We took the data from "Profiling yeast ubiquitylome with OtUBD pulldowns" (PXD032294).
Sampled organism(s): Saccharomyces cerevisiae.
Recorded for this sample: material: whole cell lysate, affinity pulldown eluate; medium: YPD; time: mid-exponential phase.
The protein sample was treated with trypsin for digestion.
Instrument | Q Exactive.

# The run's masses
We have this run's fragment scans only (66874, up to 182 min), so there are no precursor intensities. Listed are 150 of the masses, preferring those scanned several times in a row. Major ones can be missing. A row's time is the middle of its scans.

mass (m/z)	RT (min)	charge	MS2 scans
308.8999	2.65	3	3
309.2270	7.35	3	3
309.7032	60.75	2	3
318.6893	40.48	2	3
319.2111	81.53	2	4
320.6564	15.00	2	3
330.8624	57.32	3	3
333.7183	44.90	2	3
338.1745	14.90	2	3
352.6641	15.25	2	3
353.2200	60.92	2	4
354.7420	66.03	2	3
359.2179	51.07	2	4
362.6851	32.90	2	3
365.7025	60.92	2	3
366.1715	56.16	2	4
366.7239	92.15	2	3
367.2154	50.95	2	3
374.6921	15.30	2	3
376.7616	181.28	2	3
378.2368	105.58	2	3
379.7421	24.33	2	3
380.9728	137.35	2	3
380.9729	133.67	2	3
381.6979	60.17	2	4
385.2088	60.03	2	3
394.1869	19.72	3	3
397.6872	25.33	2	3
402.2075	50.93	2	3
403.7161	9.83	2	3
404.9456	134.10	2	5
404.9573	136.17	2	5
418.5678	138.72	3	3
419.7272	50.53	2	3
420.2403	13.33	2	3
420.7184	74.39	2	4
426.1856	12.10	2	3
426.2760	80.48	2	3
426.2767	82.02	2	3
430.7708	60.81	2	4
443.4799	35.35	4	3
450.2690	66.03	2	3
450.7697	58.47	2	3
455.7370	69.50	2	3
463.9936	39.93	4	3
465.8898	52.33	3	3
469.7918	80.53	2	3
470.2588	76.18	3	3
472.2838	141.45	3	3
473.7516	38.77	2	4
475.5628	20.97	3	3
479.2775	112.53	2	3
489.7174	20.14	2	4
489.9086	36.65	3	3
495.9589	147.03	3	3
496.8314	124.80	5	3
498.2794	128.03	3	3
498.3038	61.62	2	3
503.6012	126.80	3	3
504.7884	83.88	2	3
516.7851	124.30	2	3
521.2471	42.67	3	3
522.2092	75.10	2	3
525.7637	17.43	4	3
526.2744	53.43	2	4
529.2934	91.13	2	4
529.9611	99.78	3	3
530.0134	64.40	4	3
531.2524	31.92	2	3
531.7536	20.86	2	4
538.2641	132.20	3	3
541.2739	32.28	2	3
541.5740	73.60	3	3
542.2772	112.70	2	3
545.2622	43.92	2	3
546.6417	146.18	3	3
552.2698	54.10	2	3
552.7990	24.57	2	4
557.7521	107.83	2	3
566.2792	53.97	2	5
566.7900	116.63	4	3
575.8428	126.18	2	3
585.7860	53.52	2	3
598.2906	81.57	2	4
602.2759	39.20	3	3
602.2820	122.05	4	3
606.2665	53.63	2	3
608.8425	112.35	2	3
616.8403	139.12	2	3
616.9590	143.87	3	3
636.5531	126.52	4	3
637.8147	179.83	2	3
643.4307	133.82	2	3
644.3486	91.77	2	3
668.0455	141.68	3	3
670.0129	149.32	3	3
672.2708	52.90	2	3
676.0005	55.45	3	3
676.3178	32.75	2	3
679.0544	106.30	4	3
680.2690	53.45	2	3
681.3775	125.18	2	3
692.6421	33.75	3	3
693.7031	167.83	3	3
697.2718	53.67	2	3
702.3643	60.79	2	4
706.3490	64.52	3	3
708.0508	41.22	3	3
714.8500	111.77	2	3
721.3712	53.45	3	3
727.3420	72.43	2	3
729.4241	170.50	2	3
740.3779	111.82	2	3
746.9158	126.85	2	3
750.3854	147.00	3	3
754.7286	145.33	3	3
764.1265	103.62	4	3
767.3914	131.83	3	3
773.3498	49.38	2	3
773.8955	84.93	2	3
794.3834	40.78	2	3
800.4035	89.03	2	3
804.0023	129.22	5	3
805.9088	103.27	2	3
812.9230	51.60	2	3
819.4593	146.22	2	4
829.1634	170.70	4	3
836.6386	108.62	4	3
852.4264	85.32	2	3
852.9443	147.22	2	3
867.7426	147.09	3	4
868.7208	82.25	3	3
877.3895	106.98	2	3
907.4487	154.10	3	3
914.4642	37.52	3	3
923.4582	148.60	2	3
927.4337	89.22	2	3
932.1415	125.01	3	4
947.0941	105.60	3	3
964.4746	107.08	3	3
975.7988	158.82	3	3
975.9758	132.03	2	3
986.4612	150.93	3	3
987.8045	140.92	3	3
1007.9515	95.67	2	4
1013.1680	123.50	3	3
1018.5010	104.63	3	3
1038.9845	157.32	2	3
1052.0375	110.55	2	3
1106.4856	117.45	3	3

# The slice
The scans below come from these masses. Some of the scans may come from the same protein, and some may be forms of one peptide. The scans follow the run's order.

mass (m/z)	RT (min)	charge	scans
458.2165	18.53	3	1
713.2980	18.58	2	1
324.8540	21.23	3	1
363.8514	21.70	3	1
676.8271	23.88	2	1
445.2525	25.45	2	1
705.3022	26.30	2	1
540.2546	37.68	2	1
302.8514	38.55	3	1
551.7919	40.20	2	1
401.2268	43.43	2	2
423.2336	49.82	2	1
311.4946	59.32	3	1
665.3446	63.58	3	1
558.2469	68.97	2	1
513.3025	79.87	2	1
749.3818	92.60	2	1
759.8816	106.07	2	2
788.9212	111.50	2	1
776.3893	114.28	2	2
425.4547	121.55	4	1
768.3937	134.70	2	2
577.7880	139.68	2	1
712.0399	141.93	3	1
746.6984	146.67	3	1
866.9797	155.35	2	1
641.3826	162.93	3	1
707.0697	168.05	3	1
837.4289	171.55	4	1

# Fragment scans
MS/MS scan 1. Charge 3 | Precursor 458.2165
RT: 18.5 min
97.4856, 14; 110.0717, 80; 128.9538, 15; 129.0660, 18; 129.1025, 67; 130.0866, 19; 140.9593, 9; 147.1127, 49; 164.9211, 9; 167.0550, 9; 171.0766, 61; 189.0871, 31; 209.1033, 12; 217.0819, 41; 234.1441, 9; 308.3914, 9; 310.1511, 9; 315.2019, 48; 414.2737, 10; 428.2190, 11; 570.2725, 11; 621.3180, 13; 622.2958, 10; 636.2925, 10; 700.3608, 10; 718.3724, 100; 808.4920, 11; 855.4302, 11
Proposed sequence: TDETAHPTQSASK (confidence 99%)
Assignments:
- 110.0717: H immonium
- 129.1025: y1-H2O
- 130.0866: y1-NH3
- 147.1127: y1
- 189.0871: a2
- 209.1033: int AH
- 217.0819: b2
- 234.1441: y2
- 310.1511: int TAH
- 428.2190: y8^2
- 570.2725: y11-NH3^2
- 621.3180: y6
- 636.2925: y12^2
- 700.3608: y7-H2O
- 718.3724: y7
- 855.4302: y8

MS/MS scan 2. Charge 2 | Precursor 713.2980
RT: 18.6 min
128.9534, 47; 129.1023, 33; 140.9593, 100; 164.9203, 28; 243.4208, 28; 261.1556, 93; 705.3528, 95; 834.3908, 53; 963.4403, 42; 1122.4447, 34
Proposed sequence: NSM(+15.99)NEESSGNVNK (confidence 90%)
Assignments:
- 129.1023: y1-H2O
- 261.1556: y2
- 705.3528: y7
- 834.3908: y8
- 963.4403: y9

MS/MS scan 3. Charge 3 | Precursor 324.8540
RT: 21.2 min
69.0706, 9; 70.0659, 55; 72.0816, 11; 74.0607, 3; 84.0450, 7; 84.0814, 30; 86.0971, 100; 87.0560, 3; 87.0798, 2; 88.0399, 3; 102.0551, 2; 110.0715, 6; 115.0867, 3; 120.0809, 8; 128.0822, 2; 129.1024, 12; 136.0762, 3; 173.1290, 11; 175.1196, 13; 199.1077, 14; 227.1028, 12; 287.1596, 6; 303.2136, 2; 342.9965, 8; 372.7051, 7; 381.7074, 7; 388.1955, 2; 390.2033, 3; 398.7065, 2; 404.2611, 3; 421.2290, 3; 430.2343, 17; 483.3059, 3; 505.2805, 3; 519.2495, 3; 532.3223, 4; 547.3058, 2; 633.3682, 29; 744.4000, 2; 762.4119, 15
Proposed sequence: IPETQTKR (confidence 99%)
Assignments:
- 70.0659: P immonium
- 74.0607: T immonium
- 84.0450: E-H2O immonium
- 84.0814: K-NH3 immonium
- 86.0971: L/I immonium
- 102.0551: E immonium
- 175.1196: y1
- 199.1077: int PE-CO
- 227.1028: int PE
- 287.1596: y7^3
- 303.2136: y2
- 372.7051: y6-H2O^2
- 381.7074: y6^2
- 404.2611: y3
- 421.2290: y7-H2O^2
- 430.2343: y7^2
- 532.3223: y4
- 633.3682: y5
- 744.4000: y6-H2O
- 762.4119: y6

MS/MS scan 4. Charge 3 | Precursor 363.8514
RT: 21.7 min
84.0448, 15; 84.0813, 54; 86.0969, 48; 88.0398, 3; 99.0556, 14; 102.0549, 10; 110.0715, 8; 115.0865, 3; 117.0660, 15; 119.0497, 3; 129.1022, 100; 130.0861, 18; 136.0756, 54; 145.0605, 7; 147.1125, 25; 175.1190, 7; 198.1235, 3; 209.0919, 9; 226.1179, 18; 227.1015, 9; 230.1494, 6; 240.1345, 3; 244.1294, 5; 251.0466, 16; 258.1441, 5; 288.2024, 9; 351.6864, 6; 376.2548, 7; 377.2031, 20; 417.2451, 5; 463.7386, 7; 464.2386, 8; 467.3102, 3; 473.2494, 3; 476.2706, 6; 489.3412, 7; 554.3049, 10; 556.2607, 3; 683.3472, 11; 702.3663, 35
Proposed sequence: GSDKPEVTEK (confidence 99%)
Assignments:
- 84.0448: E-H2O immonium
- 84.0813: K-NH3 immonium
- 88.0398: D immonium
- 102.0549: E immonium
- 117.0660: a2
- 129.1022: y1-H2O
- 130.0861: y1-NH3
- 145.0605: b2
- 147.1125: y1
- 258.1441: y2-H2O
- 351.6864: y6^2
- 377.2031: y3
- 464.2386: y8-H2O^2
- 473.2494: y8^2
- 476.2706: y4
- 556.2607: int PEVTE
- 702.3663: y6

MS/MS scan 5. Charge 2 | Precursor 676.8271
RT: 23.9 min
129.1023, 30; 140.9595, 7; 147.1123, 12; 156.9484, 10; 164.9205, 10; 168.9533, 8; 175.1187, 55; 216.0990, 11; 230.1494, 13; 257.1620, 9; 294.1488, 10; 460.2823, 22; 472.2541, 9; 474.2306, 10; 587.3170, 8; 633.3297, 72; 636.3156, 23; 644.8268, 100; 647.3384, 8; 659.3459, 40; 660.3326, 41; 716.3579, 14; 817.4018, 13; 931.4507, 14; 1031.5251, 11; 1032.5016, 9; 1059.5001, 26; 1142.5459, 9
Proposed sequence: TRSELETNQM(+15.99)K (confidence 99%)
Assignments:
- 129.1023: y1-H2O
- 147.1123: y1
- 230.1494: y2-CH4SO
- 294.1488: y2
- 472.2541: y4-CH4SO
- 474.2306: b4
- 587.3170: b5
- 644.8268: precursor-CH4SO^2
- 716.3579: b6
- 817.4018: b7
- 931.4507: b8
- 1059.5001: b9
- 1142.5459: b10-CH4SO

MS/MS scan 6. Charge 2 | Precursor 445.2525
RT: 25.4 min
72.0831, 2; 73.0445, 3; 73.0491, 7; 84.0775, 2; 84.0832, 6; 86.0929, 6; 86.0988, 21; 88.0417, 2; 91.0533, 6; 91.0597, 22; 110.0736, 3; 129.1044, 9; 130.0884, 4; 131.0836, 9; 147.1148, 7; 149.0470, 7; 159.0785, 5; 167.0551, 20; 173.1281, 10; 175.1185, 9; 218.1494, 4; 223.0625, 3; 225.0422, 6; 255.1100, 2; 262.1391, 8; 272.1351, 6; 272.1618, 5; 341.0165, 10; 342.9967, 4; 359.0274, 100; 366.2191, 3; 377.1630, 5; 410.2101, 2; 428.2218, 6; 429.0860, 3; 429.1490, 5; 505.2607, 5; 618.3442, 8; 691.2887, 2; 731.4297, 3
Proposed sequence: SAIIKDDK (confidence 99%)
Assignments:
- 86.0988: L/I immonium
- 130.0884: y1-NH3
- 131.0836: a2
- 147.1148: y1
- 159.0785: b2
- 262.1391: y2
- 272.1618: b3
- 366.2191: y6^2
- 377.1630: y3
- 505.2607: y4
- 618.3442: y5
- 731.4297: y6

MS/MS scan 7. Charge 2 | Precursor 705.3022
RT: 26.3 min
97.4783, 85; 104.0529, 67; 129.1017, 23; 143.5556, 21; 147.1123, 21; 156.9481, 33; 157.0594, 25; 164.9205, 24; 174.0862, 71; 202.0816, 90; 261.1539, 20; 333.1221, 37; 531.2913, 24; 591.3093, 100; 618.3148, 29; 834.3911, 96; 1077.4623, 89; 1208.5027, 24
Proposed sequence: NSMNEESSGNVNK (confidence 99%)
Assignments:
- 104.0529: M immonium
- 129.1017: y1-H2O
- 147.1123: y1
- 174.0862: a2
- 202.0816: b2
- 261.1539: y2
- 333.1221: b3
- 531.2913: y5
- 618.3148: y6
- 834.3911: y8
- 1077.4623: y10
- 1208.5027: y11

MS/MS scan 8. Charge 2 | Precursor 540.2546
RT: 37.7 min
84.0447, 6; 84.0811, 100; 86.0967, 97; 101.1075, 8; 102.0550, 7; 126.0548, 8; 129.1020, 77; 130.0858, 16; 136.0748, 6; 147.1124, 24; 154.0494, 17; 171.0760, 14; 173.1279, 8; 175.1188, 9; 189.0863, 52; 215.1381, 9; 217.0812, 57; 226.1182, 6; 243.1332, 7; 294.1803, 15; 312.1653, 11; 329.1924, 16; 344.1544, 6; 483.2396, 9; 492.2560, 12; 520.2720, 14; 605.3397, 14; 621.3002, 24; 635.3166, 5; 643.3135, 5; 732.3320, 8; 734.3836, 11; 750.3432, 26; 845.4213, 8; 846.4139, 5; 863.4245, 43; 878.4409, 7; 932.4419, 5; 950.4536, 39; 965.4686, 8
Proposed sequence: SELETNQMK (confidence 99%)
Assignments:
- 84.0447: E-H2O immonium
- 84.0811: K-NH3 immonium
- 86.0967: L/I immonium
- 101.1075: K immonium
- 102.0550: E immonium
- 129.1020: y1-H2O
- 130.0858: y1-NH3
- 147.1124: y1
- 189.0863: a2
- 215.1381: int EL-CO
- 217.0812: b2
- 243.1332: int EL
- 344.1544: int TNQ
- 621.3002: y5
- 732.3320: y6-H2O
- 750.3432: y6
- 845.4213: y7-H2O
- 863.4245: y7

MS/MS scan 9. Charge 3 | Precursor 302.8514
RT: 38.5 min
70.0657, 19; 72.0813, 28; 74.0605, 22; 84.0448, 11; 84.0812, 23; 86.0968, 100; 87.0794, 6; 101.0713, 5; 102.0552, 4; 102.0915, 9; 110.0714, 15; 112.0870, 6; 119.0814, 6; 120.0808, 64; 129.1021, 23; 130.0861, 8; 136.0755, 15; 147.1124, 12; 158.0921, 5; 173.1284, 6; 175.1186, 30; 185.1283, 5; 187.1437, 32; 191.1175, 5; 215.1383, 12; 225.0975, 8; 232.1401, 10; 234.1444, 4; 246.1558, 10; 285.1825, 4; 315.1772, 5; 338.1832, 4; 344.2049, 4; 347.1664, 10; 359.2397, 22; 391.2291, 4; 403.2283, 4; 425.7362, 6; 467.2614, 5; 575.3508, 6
Proposed sequence: LFASVNKK (confidence 40%) / none of these (confidence 60%)
Assignments:
- 72.0813: V immonium
- 74.0605: y1^2
- 84.0812: K-NH3 immonium
- 86.0968: L/I immonium
- 120.0808: F immonium
- 129.1021: y1-H2O
- 130.0861: y1-NH3
- 147.1124: y1
- 575.3508: y5

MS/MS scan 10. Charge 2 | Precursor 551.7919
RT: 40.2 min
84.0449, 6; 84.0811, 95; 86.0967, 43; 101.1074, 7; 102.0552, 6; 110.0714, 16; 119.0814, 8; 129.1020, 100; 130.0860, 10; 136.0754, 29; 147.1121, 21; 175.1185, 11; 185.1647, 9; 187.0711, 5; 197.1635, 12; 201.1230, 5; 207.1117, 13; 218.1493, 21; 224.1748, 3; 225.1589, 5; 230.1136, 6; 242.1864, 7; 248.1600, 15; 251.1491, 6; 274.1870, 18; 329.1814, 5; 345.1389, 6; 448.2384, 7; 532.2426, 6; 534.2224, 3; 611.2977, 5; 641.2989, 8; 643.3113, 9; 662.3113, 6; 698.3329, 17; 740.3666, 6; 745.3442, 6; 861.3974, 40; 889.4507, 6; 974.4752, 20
Proposed sequence: KLYSYTEAK (confidence 99%)
Assignments:
- 84.0449: E-H2O immonium
- 84.0811: K-NH3 immonium
- 86.0967: L/I immonium
- 101.1074: a1
- 102.0552: E immonium
- 129.1020: y1-H2O
- 130.0860: y1-NH3
- 136.0754: Y immonium
- 147.1121: y1
- 201.1230: y2-NH3
- 218.1493: y2
- 224.1748: b2-H2O
- 225.1589: b2-NH3
- 242.1864: b2
- 329.1814: y3-H2O
- 448.2384: y4
- 611.2977: y5
- 698.3329: y6
- 861.3974: y7
- 974.4752: y8

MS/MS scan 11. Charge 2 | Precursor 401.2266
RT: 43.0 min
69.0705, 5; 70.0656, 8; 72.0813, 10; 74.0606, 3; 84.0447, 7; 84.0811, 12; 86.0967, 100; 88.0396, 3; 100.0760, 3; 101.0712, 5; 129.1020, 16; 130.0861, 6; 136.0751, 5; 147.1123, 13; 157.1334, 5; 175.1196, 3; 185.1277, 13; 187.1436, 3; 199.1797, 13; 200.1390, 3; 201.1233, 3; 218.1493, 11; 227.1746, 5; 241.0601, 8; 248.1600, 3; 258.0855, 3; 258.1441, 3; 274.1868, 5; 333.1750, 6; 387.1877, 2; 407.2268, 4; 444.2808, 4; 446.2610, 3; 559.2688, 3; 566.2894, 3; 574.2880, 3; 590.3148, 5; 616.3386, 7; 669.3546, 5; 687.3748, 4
Proposed sequence: QNLIDAK (confidence 98%)
Assignments:
- 84.0447: Q-NH3 immonium
- 84.0811: K-NH3 immonium
- 86.0967: L/I immonium
- 88.0396: D immonium
- 101.0712: a1
- 129.1020: y1-H2O
- 130.0861: y1-NH3
- 147.1123: y1
- 199.1797: int LI-CO
- 200.1390: y2-H2O
- 201.1233: y2-NH3
- 218.1493: y2
- 227.1746: int LI
- 333.1750: y3
- 446.2610: y4
- 566.2894: b5-H2O

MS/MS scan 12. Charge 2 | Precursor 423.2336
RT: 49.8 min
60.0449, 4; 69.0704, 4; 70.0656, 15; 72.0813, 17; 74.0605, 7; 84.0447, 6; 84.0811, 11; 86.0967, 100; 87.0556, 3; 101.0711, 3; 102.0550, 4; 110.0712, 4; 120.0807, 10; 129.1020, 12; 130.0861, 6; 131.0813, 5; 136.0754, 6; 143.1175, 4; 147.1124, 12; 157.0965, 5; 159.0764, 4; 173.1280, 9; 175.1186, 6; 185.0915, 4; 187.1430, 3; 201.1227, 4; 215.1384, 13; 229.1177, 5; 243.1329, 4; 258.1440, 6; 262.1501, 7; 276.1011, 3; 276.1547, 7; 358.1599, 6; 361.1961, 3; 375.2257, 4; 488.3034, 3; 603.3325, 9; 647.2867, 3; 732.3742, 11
Proposed sequence: IEDLVEK (confidence 95%)
Assignments:
- 72.0813: V immonium
- 84.0447: E-H2O immonium
- 84.0811: K-NH3 immonium
- 86.0967: L/I immonium
- 102.0550: E immonium
- 129.1020: y1-H2O
- 130.0861: y1-NH3
- 147.1124: y1
- 201.1227: int DL-CO
- 215.1384: a2
- 229.1177: int DL
- 243.1329: b2
- 258.1440: y2-H2O
- 276.1547: y2
- 358.1599: b3
- 375.2257: y3
- 488.3034: y4
- 603.3325: y5
- 732.3742: y6

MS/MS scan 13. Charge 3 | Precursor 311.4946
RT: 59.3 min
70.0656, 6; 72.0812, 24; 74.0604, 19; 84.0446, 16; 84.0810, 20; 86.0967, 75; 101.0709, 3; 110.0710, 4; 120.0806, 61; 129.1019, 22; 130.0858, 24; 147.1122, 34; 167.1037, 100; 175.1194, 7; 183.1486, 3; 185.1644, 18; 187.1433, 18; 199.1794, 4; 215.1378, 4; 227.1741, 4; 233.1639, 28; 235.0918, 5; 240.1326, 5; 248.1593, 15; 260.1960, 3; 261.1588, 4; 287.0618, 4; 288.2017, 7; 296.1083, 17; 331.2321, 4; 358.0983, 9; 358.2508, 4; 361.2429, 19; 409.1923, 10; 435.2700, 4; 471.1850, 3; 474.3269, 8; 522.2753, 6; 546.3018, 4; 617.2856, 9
Proposed sequence: TTIC(+45.99)HALK (confidence 99%)
Assignments:
- 74.0604: y1^2
- 84.0810: K-NH3 immonium
- 86.0967: L/I immonium
- 110.0710: H immonium
- 129.1019: y1-H2O
- 130.0858: y1-NH3
- 147.1122: y1
- 260.1960: y2
- 331.2321: y3
- 358.0983: int C(+45.99)HA
- 471.1850: int IC(+45.99)HA
- 617.2856: y5

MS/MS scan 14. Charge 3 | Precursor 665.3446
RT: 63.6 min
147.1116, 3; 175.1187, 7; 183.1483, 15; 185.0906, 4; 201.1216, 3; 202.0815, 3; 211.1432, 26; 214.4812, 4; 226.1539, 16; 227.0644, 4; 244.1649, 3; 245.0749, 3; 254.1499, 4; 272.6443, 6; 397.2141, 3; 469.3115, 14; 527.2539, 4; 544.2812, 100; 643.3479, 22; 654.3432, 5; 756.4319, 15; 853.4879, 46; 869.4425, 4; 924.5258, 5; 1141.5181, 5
Proposed sequence: EDDKPKEEVAPLVPSANR (confidence 90%)
Assignments:
- 175.1187: y1
- 183.1483: int PL-CO
- 185.0906: int PS
- 211.1432: int PL
- 226.1539: int KP
- 227.0644: b2-H2O
- 245.0749: b2
- 272.6443: y5^2
- 527.2539: y5-NH3
- 544.2812: y5
- 643.3479: y6
- 654.3432: int PKEEVA
- 756.4319: y7
- 853.4879: y8
- 924.5258: y9
- 1141.5181: b10

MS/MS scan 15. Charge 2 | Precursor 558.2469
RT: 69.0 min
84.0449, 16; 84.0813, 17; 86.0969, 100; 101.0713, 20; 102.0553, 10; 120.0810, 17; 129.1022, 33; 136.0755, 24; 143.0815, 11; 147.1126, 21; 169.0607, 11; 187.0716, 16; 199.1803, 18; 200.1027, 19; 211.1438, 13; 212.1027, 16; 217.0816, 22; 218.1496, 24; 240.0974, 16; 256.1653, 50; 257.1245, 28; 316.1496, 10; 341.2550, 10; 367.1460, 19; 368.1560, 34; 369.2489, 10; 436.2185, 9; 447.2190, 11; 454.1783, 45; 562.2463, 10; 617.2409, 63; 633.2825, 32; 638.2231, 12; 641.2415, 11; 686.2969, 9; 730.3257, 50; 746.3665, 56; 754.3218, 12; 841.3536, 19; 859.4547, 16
Proposed sequence: EGAQLYSC(+45.99)AK (confidence 99%)
Assignments:
- 84.0449: E-H2O immonium
- 84.0813: K-NH3 immonium
- 86.0969: L/I immonium
- 101.0713: Q immonium
- 102.0553: a1
- 129.1022: y1-H2O
- 136.0755: Y immonium
- 147.1126: y1
- 169.0607: b2-H2O
- 187.0716: b2
- 200.1027: int AQ
- 218.1496: y2
- 240.0974: b3-H2O
- 257.1245: int GAQ
- 367.1460: y3
- 368.1560: b4-H2O
- 454.1783: y4
- 617.2409: y5
- 730.3257: y6
- 841.3536: y7-NH3
Probably co-isolated: AALILADNDAK [z=2] - b2 143.0815, b3 256.1653, b4 369.2489, y4 447.2190, y5 562.2463, y6 633.2825, y7 746.3665, y8 859.4547

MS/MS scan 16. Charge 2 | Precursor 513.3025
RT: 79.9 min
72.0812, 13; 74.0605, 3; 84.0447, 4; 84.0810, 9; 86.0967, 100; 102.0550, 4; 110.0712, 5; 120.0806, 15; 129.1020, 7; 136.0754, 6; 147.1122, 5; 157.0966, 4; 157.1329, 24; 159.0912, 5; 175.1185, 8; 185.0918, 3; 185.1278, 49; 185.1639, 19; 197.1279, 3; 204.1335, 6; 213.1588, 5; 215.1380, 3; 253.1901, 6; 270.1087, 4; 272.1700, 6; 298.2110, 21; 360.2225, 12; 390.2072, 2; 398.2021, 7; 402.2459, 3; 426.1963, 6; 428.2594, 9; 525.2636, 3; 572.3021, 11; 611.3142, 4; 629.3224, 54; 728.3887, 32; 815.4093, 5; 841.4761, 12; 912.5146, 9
Proposed sequence: IALVGPN(+0.98)GVGK (confidence 98%)
Assignments:
- 72.0812: V immonium
- 84.0810: K-NH3 immonium
- 86.0967: L/I immonium
- 129.1020: y1-H2O
- 147.1122: y1
- 157.0966: int VG
- 157.1329: a2
- 185.1278: b2
- 185.1639: int LV-CO
- 204.1335: y2
- 213.1588: int LV
- 270.1087: int GPN(+0.98)
- 298.2110: b3
- 360.2225: y4
- 426.1963: int PN(+0.98)GVG
- 572.3021: y6
- 629.3224: y7
- 728.3887: y8
- 841.4761: y9
- 912.5146: y10

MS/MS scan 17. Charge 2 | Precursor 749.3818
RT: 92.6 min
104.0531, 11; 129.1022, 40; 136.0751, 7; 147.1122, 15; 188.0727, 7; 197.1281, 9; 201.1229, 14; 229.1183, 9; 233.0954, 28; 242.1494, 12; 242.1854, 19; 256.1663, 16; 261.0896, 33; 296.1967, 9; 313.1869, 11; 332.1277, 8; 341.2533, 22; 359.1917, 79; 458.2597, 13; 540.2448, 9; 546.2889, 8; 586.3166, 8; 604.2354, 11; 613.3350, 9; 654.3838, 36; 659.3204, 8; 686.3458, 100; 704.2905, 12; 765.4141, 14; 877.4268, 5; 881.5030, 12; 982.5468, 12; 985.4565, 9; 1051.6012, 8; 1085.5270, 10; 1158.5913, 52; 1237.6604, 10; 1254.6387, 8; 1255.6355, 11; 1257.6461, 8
Proposed sequence: MEADGLVQPVVPDK (confidence 99%)
Assignments:
- 104.0531: M immonium
- 129.1022: y1-H2O
- 147.1122: y1
- 233.0954: a2
- 261.0896: b2
- 296.1967: int PVV
- 332.1277: b3
- 359.1917: y3
- 458.2597: y4
- 654.3838: y6
- 765.4141: y7-NH3
- 881.5030: y8
- 1051.6012: y10
- 1237.6604: y12

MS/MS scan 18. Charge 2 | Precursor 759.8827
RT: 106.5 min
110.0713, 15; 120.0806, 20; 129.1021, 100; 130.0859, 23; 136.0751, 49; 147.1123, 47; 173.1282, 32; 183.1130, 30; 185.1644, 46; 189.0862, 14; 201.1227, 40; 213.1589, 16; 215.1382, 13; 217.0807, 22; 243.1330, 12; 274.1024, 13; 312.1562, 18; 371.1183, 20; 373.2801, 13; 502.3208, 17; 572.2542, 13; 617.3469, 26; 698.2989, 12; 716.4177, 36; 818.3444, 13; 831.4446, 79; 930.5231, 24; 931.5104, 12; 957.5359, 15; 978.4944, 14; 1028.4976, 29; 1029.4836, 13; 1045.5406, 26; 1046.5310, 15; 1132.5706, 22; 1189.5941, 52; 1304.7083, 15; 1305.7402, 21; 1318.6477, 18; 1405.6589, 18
Proposed sequence: LSEGSDVDVDELIK (confidence 99%)
Assignments:
- 129.1021: y1-H2O
- 130.0859: y1-NH3
- 147.1123: y1
- 173.1282: a2
- 183.1130: b2-H2O
- 189.0862: int SE-CO
- 201.1227: b2
- 215.1382: int EL-CO
- 217.0807: int SE
- 243.1330: int EL
- 274.1024: int SEG
- 312.1562: b3-H2O
- 373.2801: y3
- 502.3208: y4
- 617.3469: y5
- 716.4177: y6
- 831.4446: y7
- 930.5231: y8
- 1045.5406: y9
- 1132.5706: y10
- 1189.5941: y11
- 1318.6477: y12
- 1405.6589: y13

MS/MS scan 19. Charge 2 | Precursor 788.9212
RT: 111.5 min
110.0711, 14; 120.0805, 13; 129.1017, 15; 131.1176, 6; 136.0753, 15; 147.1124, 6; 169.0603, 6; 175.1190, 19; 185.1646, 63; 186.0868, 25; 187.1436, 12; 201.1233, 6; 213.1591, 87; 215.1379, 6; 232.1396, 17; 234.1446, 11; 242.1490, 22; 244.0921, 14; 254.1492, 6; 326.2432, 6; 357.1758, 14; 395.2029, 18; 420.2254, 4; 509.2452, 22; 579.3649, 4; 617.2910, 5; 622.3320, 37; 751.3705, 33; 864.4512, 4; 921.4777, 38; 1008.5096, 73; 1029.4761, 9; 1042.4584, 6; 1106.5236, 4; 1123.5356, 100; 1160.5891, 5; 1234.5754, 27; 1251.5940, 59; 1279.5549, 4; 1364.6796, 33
Proposed sequence: VLIQDSGLELNYGR (confidence 99%)
Assignments:
- 136.0753: Y immonium
- 175.1190: y1
- 185.1646: a2
- 213.1591: b2
- 232.1396: y2
- 242.1490: int IQ
- 244.0921: int QD
- 326.2432: b3
- 357.1758: int IQD
- 395.2029: y3
- 509.2452: y4
- 617.2910: y11-H2O^2
- 622.3320: y5
- 751.3705: y6
- 864.4512: y7
- 921.4777: y8
- 1008.5096: y9
- 1123.5356: y10
- 1234.5754: y11-NH3
- 1251.5940: y11
- 1364.6796: y12

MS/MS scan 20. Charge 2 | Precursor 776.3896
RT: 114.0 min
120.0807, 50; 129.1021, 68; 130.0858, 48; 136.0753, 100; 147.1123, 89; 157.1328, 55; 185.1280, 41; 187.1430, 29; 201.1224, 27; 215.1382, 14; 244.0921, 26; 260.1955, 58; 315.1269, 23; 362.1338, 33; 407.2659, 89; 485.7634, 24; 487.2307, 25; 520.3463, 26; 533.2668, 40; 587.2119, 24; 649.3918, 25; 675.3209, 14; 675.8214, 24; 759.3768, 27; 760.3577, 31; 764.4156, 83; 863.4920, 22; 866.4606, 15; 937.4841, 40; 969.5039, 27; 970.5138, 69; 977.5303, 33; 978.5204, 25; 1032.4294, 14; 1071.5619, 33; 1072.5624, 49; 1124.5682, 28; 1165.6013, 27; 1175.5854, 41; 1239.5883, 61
Proposed sequence: LAQDM(+15.99)NVDEIFLK (confidence 99%)
Assignments:
- 120.0807: F immonium
- 129.1021: y1-H2O
- 130.0858: y1-NH3
- 147.1123: y1
- 157.1328: a2
- 185.1280: b2
- 244.0921: int QD
- 260.1955: y2
- 315.1269: int AQD
- 407.2659: y3
- 520.3463: y4
- 649.3918: y5
- 675.3209: y11-H2O^2
- 675.8214: y11-NH3^2
- 764.4156: y6
- 863.4920: y7
- 977.5303: y8
- 1032.4294: b9
- 1124.5682: y9
- 1175.5854: y10-CH4SO
- 1239.5883: y10

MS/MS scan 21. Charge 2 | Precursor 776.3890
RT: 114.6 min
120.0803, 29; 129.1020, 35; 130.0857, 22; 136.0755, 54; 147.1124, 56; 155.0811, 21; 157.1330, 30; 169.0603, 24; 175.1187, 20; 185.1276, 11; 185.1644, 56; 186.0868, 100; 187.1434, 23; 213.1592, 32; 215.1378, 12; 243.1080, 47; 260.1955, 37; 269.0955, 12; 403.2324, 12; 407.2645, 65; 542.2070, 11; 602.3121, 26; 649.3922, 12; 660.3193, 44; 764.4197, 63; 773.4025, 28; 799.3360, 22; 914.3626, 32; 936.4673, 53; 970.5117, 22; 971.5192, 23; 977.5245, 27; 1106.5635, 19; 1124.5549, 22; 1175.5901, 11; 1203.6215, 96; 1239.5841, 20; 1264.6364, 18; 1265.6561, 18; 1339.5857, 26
Same precursor as scan 20. The peaks in common include scan 20's y1, y2, y3, y5, y6, y8, y9 and y10.
Proposed sequence: LAQDM(+15.99)NVDEIFLK (confidence 99%)
Assignments:
- 120.0803: F immonium
- 129.1020: y1-H2O
- 130.0857: y1-NH3
- 147.1124: y1
- 157.1330: a2
- 185.1276: b2
- 260.1955: y2
- 407.2645: y3
- 649.3922: y5
- 764.4197: y6
- 977.5245: y8
- 1106.5635: y9-H2O
- 1124.5549: y9
- 1175.5901: y10-CH4SO
- 1239.5841: y10

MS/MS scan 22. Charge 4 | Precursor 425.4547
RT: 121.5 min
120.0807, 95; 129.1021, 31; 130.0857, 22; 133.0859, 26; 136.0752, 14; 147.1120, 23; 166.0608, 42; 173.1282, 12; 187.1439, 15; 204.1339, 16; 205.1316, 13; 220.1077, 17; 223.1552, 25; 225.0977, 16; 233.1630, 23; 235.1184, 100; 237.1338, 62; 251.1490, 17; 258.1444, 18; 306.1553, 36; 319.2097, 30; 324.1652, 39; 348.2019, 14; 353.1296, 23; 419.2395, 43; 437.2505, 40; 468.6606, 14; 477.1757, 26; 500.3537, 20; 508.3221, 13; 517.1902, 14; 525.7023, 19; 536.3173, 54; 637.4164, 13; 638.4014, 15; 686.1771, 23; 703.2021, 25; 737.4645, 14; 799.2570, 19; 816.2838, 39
Proposed sequence: VHSLVLPHIC(+45.99)SNC(+45.99)GK (confidence 99%)
Assignments:
- 129.1021: y1-H2O
- 130.0857: y1-NH3
- 147.1120: y1
- 204.1339: y2
- 223.1552: int HI-CO
- 225.0977: int HS
- 235.1184: int PH
- 237.1338: b2
- 251.1490: int HI
- 306.1553: b3-H2O
- 324.1652: b3
- 348.2019: int LPH
- 353.1296: y3
- 419.2395: b4-H2O
- 437.2505: b4
- 468.6606: y8-NH3^2
- 477.1757: y8^2
- 508.3221: a5
- 517.1902: y9-NH3^2
- 525.7023: y9^2
- 536.3173: b5
- 686.1771: y6-NH3
- 703.2021: y6
- 799.2570: y7-NH3
- 816.2838: y7

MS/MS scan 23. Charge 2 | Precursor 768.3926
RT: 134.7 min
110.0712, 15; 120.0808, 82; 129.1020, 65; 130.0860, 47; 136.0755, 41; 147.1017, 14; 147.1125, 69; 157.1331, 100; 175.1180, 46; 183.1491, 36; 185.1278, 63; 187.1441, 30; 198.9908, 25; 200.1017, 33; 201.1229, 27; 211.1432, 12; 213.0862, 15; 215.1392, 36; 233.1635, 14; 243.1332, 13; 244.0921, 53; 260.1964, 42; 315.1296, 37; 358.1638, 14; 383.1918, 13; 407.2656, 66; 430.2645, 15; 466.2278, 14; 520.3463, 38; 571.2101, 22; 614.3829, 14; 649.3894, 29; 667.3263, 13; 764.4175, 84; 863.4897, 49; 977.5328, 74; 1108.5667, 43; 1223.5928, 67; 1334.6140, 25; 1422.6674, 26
Against scan 21, the neutral mass is about 15.99 Da lighter. The peaks in common include scan 21's b2, y1, y2, y3, y5, y6 and y8. Moved by the same mass: scan 21's y9 to 1108.5667, y10 to 1223.5928.
Proposed sequence: LAQDMNVDEIFLK (confidence 99%)
Assignments:
- 120.0808: F immonium
- 129.1020: y1-H2O
- 130.0860: y1-NH3
- 147.1125: y1
- 157.1331: a2
- 185.1278: b2
- 200.1017: int AQ
- 215.1392: int EI-CO
- 243.1332: int EI
- 244.0921: int QD
- 260.1964: y2
- 315.1296: int AQD
- 407.2656: y3
- 520.3463: y4
- 649.3894: y5
- 667.3263: y11-H2O^2
- 764.4175: y6
- 863.4897: y7
- 977.5328: y8
- 1108.5667: y9
- 1223.5928: y10
- 1334.6140: y11-NH3

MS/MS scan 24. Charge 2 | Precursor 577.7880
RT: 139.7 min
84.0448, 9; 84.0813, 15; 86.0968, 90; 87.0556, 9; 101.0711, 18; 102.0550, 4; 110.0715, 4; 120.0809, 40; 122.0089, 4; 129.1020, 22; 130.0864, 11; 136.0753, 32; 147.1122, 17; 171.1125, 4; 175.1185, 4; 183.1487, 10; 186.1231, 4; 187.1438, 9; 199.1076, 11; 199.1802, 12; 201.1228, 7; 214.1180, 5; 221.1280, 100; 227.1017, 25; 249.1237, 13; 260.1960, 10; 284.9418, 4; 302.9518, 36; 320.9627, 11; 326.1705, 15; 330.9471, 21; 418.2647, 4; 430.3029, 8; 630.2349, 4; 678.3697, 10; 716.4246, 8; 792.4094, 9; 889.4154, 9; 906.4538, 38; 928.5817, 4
Proposed sequence: TFNNVC(+45.99)GLLK (confidence 99%)
Assignments:
- 84.0813: K-NH3 immonium
- 86.0968: L/I immonium
- 87.0556: N immonium
- 120.0809: F immonium
- 129.1020: y1-H2O
- 130.0864: y1-NH3
- 147.1122: y1
- 171.1125: int GL
- 186.1231: int NV-CO
- 214.1180: int NV
- 221.1280: a2
- 249.1237: b2
- 260.1960: y2
- 430.3029: y4
- 678.3697: y6
- 792.4094: y7
- 906.4538: y8

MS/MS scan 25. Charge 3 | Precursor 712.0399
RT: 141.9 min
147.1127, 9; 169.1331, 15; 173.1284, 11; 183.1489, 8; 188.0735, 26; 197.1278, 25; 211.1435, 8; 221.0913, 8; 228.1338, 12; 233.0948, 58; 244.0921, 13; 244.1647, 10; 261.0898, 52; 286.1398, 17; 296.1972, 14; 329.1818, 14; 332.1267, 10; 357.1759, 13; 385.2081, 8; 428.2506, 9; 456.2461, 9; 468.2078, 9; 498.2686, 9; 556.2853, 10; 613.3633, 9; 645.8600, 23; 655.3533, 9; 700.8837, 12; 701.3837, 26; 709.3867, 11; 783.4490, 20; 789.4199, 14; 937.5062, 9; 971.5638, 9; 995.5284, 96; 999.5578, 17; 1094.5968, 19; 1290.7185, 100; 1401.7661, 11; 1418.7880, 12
Compared with scan 17, the neutral mass is about 636.35 Da heavier. Recurring here: that scan's b2 and b3. Shifted by that mass: scan 17's y1 to 783.4490 (y6 here), y3 to 995.5284 (y8 here), y4 to 1094.5968 (y9 here), y6 to 1290.7185 (y11 here).
Proposed sequence: MEADGLVQPVVPDKVFSFR (confidence 99%)
Assignments:
- 169.1331: int PV-CO
- 197.1278: int PV
- 228.1338: int VQ
- 233.0948: a2
- 244.0921: int ADG
- 261.0898: b2
- 286.1398: int DGL
- 296.1972: int PVV
- 332.1267: b3
- 357.1759: int ADGL
- 385.2081: int DGLV
- 498.2686: y8^2
- 556.2853: y4
- 645.8600: y11^2
- 655.3533: y5
- 700.8837: y12-H2O^2
- 701.3837: y12-NH3^2
- 783.4490: y6
- 937.5062: y17^2
- 995.5284: y8
- 1094.5968: y9
- 1290.7185: y11
- 1418.7880: y12

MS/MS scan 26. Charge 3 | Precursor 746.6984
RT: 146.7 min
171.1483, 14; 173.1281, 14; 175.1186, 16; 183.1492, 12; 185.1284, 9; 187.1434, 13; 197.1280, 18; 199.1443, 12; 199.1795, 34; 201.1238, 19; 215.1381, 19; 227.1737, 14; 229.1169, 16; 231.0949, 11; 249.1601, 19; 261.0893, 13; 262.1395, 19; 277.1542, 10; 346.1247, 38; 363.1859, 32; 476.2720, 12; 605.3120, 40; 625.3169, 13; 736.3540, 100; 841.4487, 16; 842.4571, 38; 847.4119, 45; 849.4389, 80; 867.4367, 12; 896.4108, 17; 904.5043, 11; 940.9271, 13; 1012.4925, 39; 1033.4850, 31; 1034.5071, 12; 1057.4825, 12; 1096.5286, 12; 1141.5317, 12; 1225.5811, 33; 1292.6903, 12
Proposed sequence: not identified
Seems to contain ions of: ILNHM(+15.99)IETGAEYIMELTDK [z=3] - b2 227.1737, y2 262.1395, y3 363.1859, y4 476.2720, y5 605.3120, b5 625.3169, y6 736.3540, y7 849.4389, b7 867.4367, b11 1225.5811

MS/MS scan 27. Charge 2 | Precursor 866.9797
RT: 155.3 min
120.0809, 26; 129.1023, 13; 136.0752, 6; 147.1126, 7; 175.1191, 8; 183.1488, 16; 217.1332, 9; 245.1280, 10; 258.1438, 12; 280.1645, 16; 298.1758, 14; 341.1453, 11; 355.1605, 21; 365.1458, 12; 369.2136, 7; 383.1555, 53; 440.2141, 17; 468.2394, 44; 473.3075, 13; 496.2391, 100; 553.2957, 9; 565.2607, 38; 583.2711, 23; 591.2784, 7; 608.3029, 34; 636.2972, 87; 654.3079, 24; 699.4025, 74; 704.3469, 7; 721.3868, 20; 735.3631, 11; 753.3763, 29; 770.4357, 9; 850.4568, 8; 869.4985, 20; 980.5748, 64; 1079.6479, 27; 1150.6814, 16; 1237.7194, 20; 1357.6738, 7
Proposed sequence: (-17.03)-QSSPLSAVIPAPENVLK (confidence 99%)
Assignments:
- 129.1023: y1-H2O
- 147.1126: y1
- 258.1438: int SAV
- 280.1645: int SPL-H2O
- 298.1758: int SPL
- 341.1453: int PEN
- 355.1605: a4
- 365.1458: b4-H2O
- 369.2136: int PLSA
- 383.1555: b4
- 440.2141: int PENV
- 473.3075: y4
- 496.2391: b5
- 553.2957: int PENVL
- 565.2607: b6-H2O
- 583.2711: b6
- 608.3029: int PAPENV
- 636.2972: b7-H2O
- 654.3079: b7
- 699.4025: y6
- 735.3631: b8-H2O
- 753.3763: b8
- 770.4357: y7
- 980.5748: y9
- 1079.6479: y10
- 1150.6814: y11
- 1237.7194: y12

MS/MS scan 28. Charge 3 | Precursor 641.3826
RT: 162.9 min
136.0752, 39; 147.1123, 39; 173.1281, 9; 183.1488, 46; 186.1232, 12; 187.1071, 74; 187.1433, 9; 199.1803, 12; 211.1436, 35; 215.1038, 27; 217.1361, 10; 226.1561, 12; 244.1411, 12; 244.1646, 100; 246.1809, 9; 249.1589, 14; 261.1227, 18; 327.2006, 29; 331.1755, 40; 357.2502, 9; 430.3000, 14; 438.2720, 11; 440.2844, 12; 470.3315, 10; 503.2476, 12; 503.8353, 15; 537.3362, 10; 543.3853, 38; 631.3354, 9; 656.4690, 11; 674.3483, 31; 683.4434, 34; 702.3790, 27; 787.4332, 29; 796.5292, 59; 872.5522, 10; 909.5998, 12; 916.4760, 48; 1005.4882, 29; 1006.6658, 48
Proposed sequence: DVAKPYIEPLLNVLLPK (confidence 99%)
Assignments:
- 136.0752: Y immonium
- 147.1123: y1
- 183.1488: int PL-CO
- 187.1071: a2
- 211.1436: int PL
- 215.1038: b2
- 226.1561: y2-H2O
- 244.1646: y2
- 261.1227: int PY
- 327.2006: int LNV
- 357.2502: y3
- 438.2720: int PLLN
- 440.2844: int LLNV
- 470.3315: y4
- 503.2476: int PYIE
- 503.8353: y9^2
- 537.3362: int PLLNV
- 674.3483: b6
- 683.4434: y6
- 787.4332: b7
- 796.5292: y7
- 909.5998: y8
- 916.4760: b8
- 1006.6658: y9

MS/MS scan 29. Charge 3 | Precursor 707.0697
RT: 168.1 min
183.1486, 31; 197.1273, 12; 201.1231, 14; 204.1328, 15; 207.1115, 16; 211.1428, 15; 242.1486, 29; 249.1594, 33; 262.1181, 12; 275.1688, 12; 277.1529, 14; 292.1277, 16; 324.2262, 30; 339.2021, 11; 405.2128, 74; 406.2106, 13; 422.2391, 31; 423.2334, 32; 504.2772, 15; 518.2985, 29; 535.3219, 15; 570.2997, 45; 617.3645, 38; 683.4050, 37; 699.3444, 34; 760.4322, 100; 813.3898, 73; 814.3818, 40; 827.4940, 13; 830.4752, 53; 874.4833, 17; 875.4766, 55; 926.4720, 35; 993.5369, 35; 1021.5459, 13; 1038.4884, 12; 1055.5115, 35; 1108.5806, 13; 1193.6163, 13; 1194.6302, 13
Proposed sequence: IYQIVPLLASFNPQLFAGK (confidence 99%)
Assignments:
- 204.1328: y2
- 249.1594: a2
- 275.1688: y3
- 277.1529: b2
- 324.2262: int PLL
- 339.2021: int PQL
- 405.2128: b3
- 422.2391: y4
- 504.2772: int YQIV
- 518.2985: b4
- 535.3219: y5
- 617.3645: b5
- 760.4322: y7
- 827.4940: b7
- 874.4833: y8
- 1021.5459: y9
- 1108.5806: y10

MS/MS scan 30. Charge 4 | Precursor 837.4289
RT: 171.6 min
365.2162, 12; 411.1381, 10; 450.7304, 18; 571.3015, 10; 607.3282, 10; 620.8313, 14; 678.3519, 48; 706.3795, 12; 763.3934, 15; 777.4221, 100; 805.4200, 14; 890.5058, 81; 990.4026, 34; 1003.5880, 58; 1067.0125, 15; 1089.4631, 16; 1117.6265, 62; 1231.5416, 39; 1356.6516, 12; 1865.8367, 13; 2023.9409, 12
Proposed sequence: ALDAVHAVLLNPPVAPTAEHVAAVFVADFC(+45.99)DK (confidence 90%)
Assignments:
- 365.2162: int PPVA
- 411.1381: y3
- 607.3282: b6
- 678.3519: b7
- 777.4221: b8
- 890.5058: b9
- 990.4026: y8
- 1003.5880: b10
- 1067.0125: y20^2
- 1089.4631: y9
- 1117.6265: b11
- 1231.5416: y11
- 1865.8367: y17

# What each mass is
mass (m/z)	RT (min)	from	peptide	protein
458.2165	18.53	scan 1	TDETAHPTQSASK	TIF4631
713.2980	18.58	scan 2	NSM(+15.99)NEESSGNVNK	RRP12
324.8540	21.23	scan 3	IPETQTKR	MET31
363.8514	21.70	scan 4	GSDKPEVTEK	TIF4631
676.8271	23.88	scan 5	TRSELETNQM(+15.99)K	ARB1
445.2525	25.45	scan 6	SAIIKDDK	DDP1
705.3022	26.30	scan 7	NSMNEESSGNVNK	RRP12
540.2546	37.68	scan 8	SELETNQMK	ARB1
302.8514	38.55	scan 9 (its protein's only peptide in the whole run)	LFASVNKK (only a guess)	PEX31, if the peptide is right (rests on one peptide)
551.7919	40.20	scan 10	KLYSYTEAK	DDP1
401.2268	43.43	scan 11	QNLIDAK	DDP1
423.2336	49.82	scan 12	IEDLVEK	ARB1
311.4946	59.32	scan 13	TTIC(+45.99)HALK	RRP12
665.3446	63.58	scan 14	EDDKPKEEVAPLVPSANR	TIF4631
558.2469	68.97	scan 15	EGAQLYSC(+45.99)AK	MET31
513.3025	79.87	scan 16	IALVGPN(+0.98)GVGK	ARB1
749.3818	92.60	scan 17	MEADGLVQPVVPDK	ARB1
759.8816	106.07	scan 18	LSEGSDVDVDELIK	MET31
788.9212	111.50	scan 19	VLIQDSGLELNYGR	ARB1
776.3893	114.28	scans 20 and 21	LAQDM(+15.99)NVDEIFLK	MET31
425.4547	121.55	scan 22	VHSLVLPHIC(+45.99)SNC(+45.99)GK	MET31
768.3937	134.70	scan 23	LAQDMNVDEIFLK	MET31
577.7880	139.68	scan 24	TFNNVC(+45.99)GLLK	RRP12
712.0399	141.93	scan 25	MEADGLVQPVVPDKVFSFR	ARB1
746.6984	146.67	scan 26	unknown	-
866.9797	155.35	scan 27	(-17.03)-QSSPLSAVIPAPENVLK	MET31
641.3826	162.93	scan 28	DVAKPYIEPLLNVLLPK	TOR1
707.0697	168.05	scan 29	IYQIVPLLASFNPQLFAGK	TOR1
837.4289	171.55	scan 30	ALDAVHAVLLNPPVAPTAEHVAAVFVADFC(+45.99)DK	RRP12

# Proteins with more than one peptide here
- Scans 1, 4 and 14: 3 peptides of Eukaryotic initiation factor 4F subunit p150 (TIF4631, P39935). These scans cover residues 2-14, 250-259 and 561-578 of its 952 residues.
- Scans 2, 7, 13, 24 and 30: 4 peptides of Ribosomal RNA-processing protein 12 (RRP12, Q12754). These scans cover residues 179-210, 602-609 and 690-712 of its 1228 residues.
- Scans 3, 15, 18, 20, 21, 22, 23 and 27: 6 peptides of Transcriptional regulator MET31 (MET31, Q03081). These scans cover residues 3-15, 44-60, 74-81, 90-99, 116-130 and 154-167 of its 177 residues.
- Scans 5, 8, 12, 16, 17, 19 and 25: 7 peptides of ABC transporter ATP-binding protein ARB1 (ARB1, P40024). These scans cover residues 95-108, 169-175, 314-324, 363-381 and 424-434 of its 610 residues.
- Scans 6, 10 and 11: 3 peptides of Diphosphoinositol polyphosphate phosphohydrolase DDP1 (DDP1, Q99321). These scans cover residues 155-170 and 181-188 of its 188 residues.
- Scans 28 and 29: 2 peptides of Serine/threonine-protein kinase TOR1 (TOR1, P35169). These scans cover residues 359-377 and 743-759 of its 2470 residues.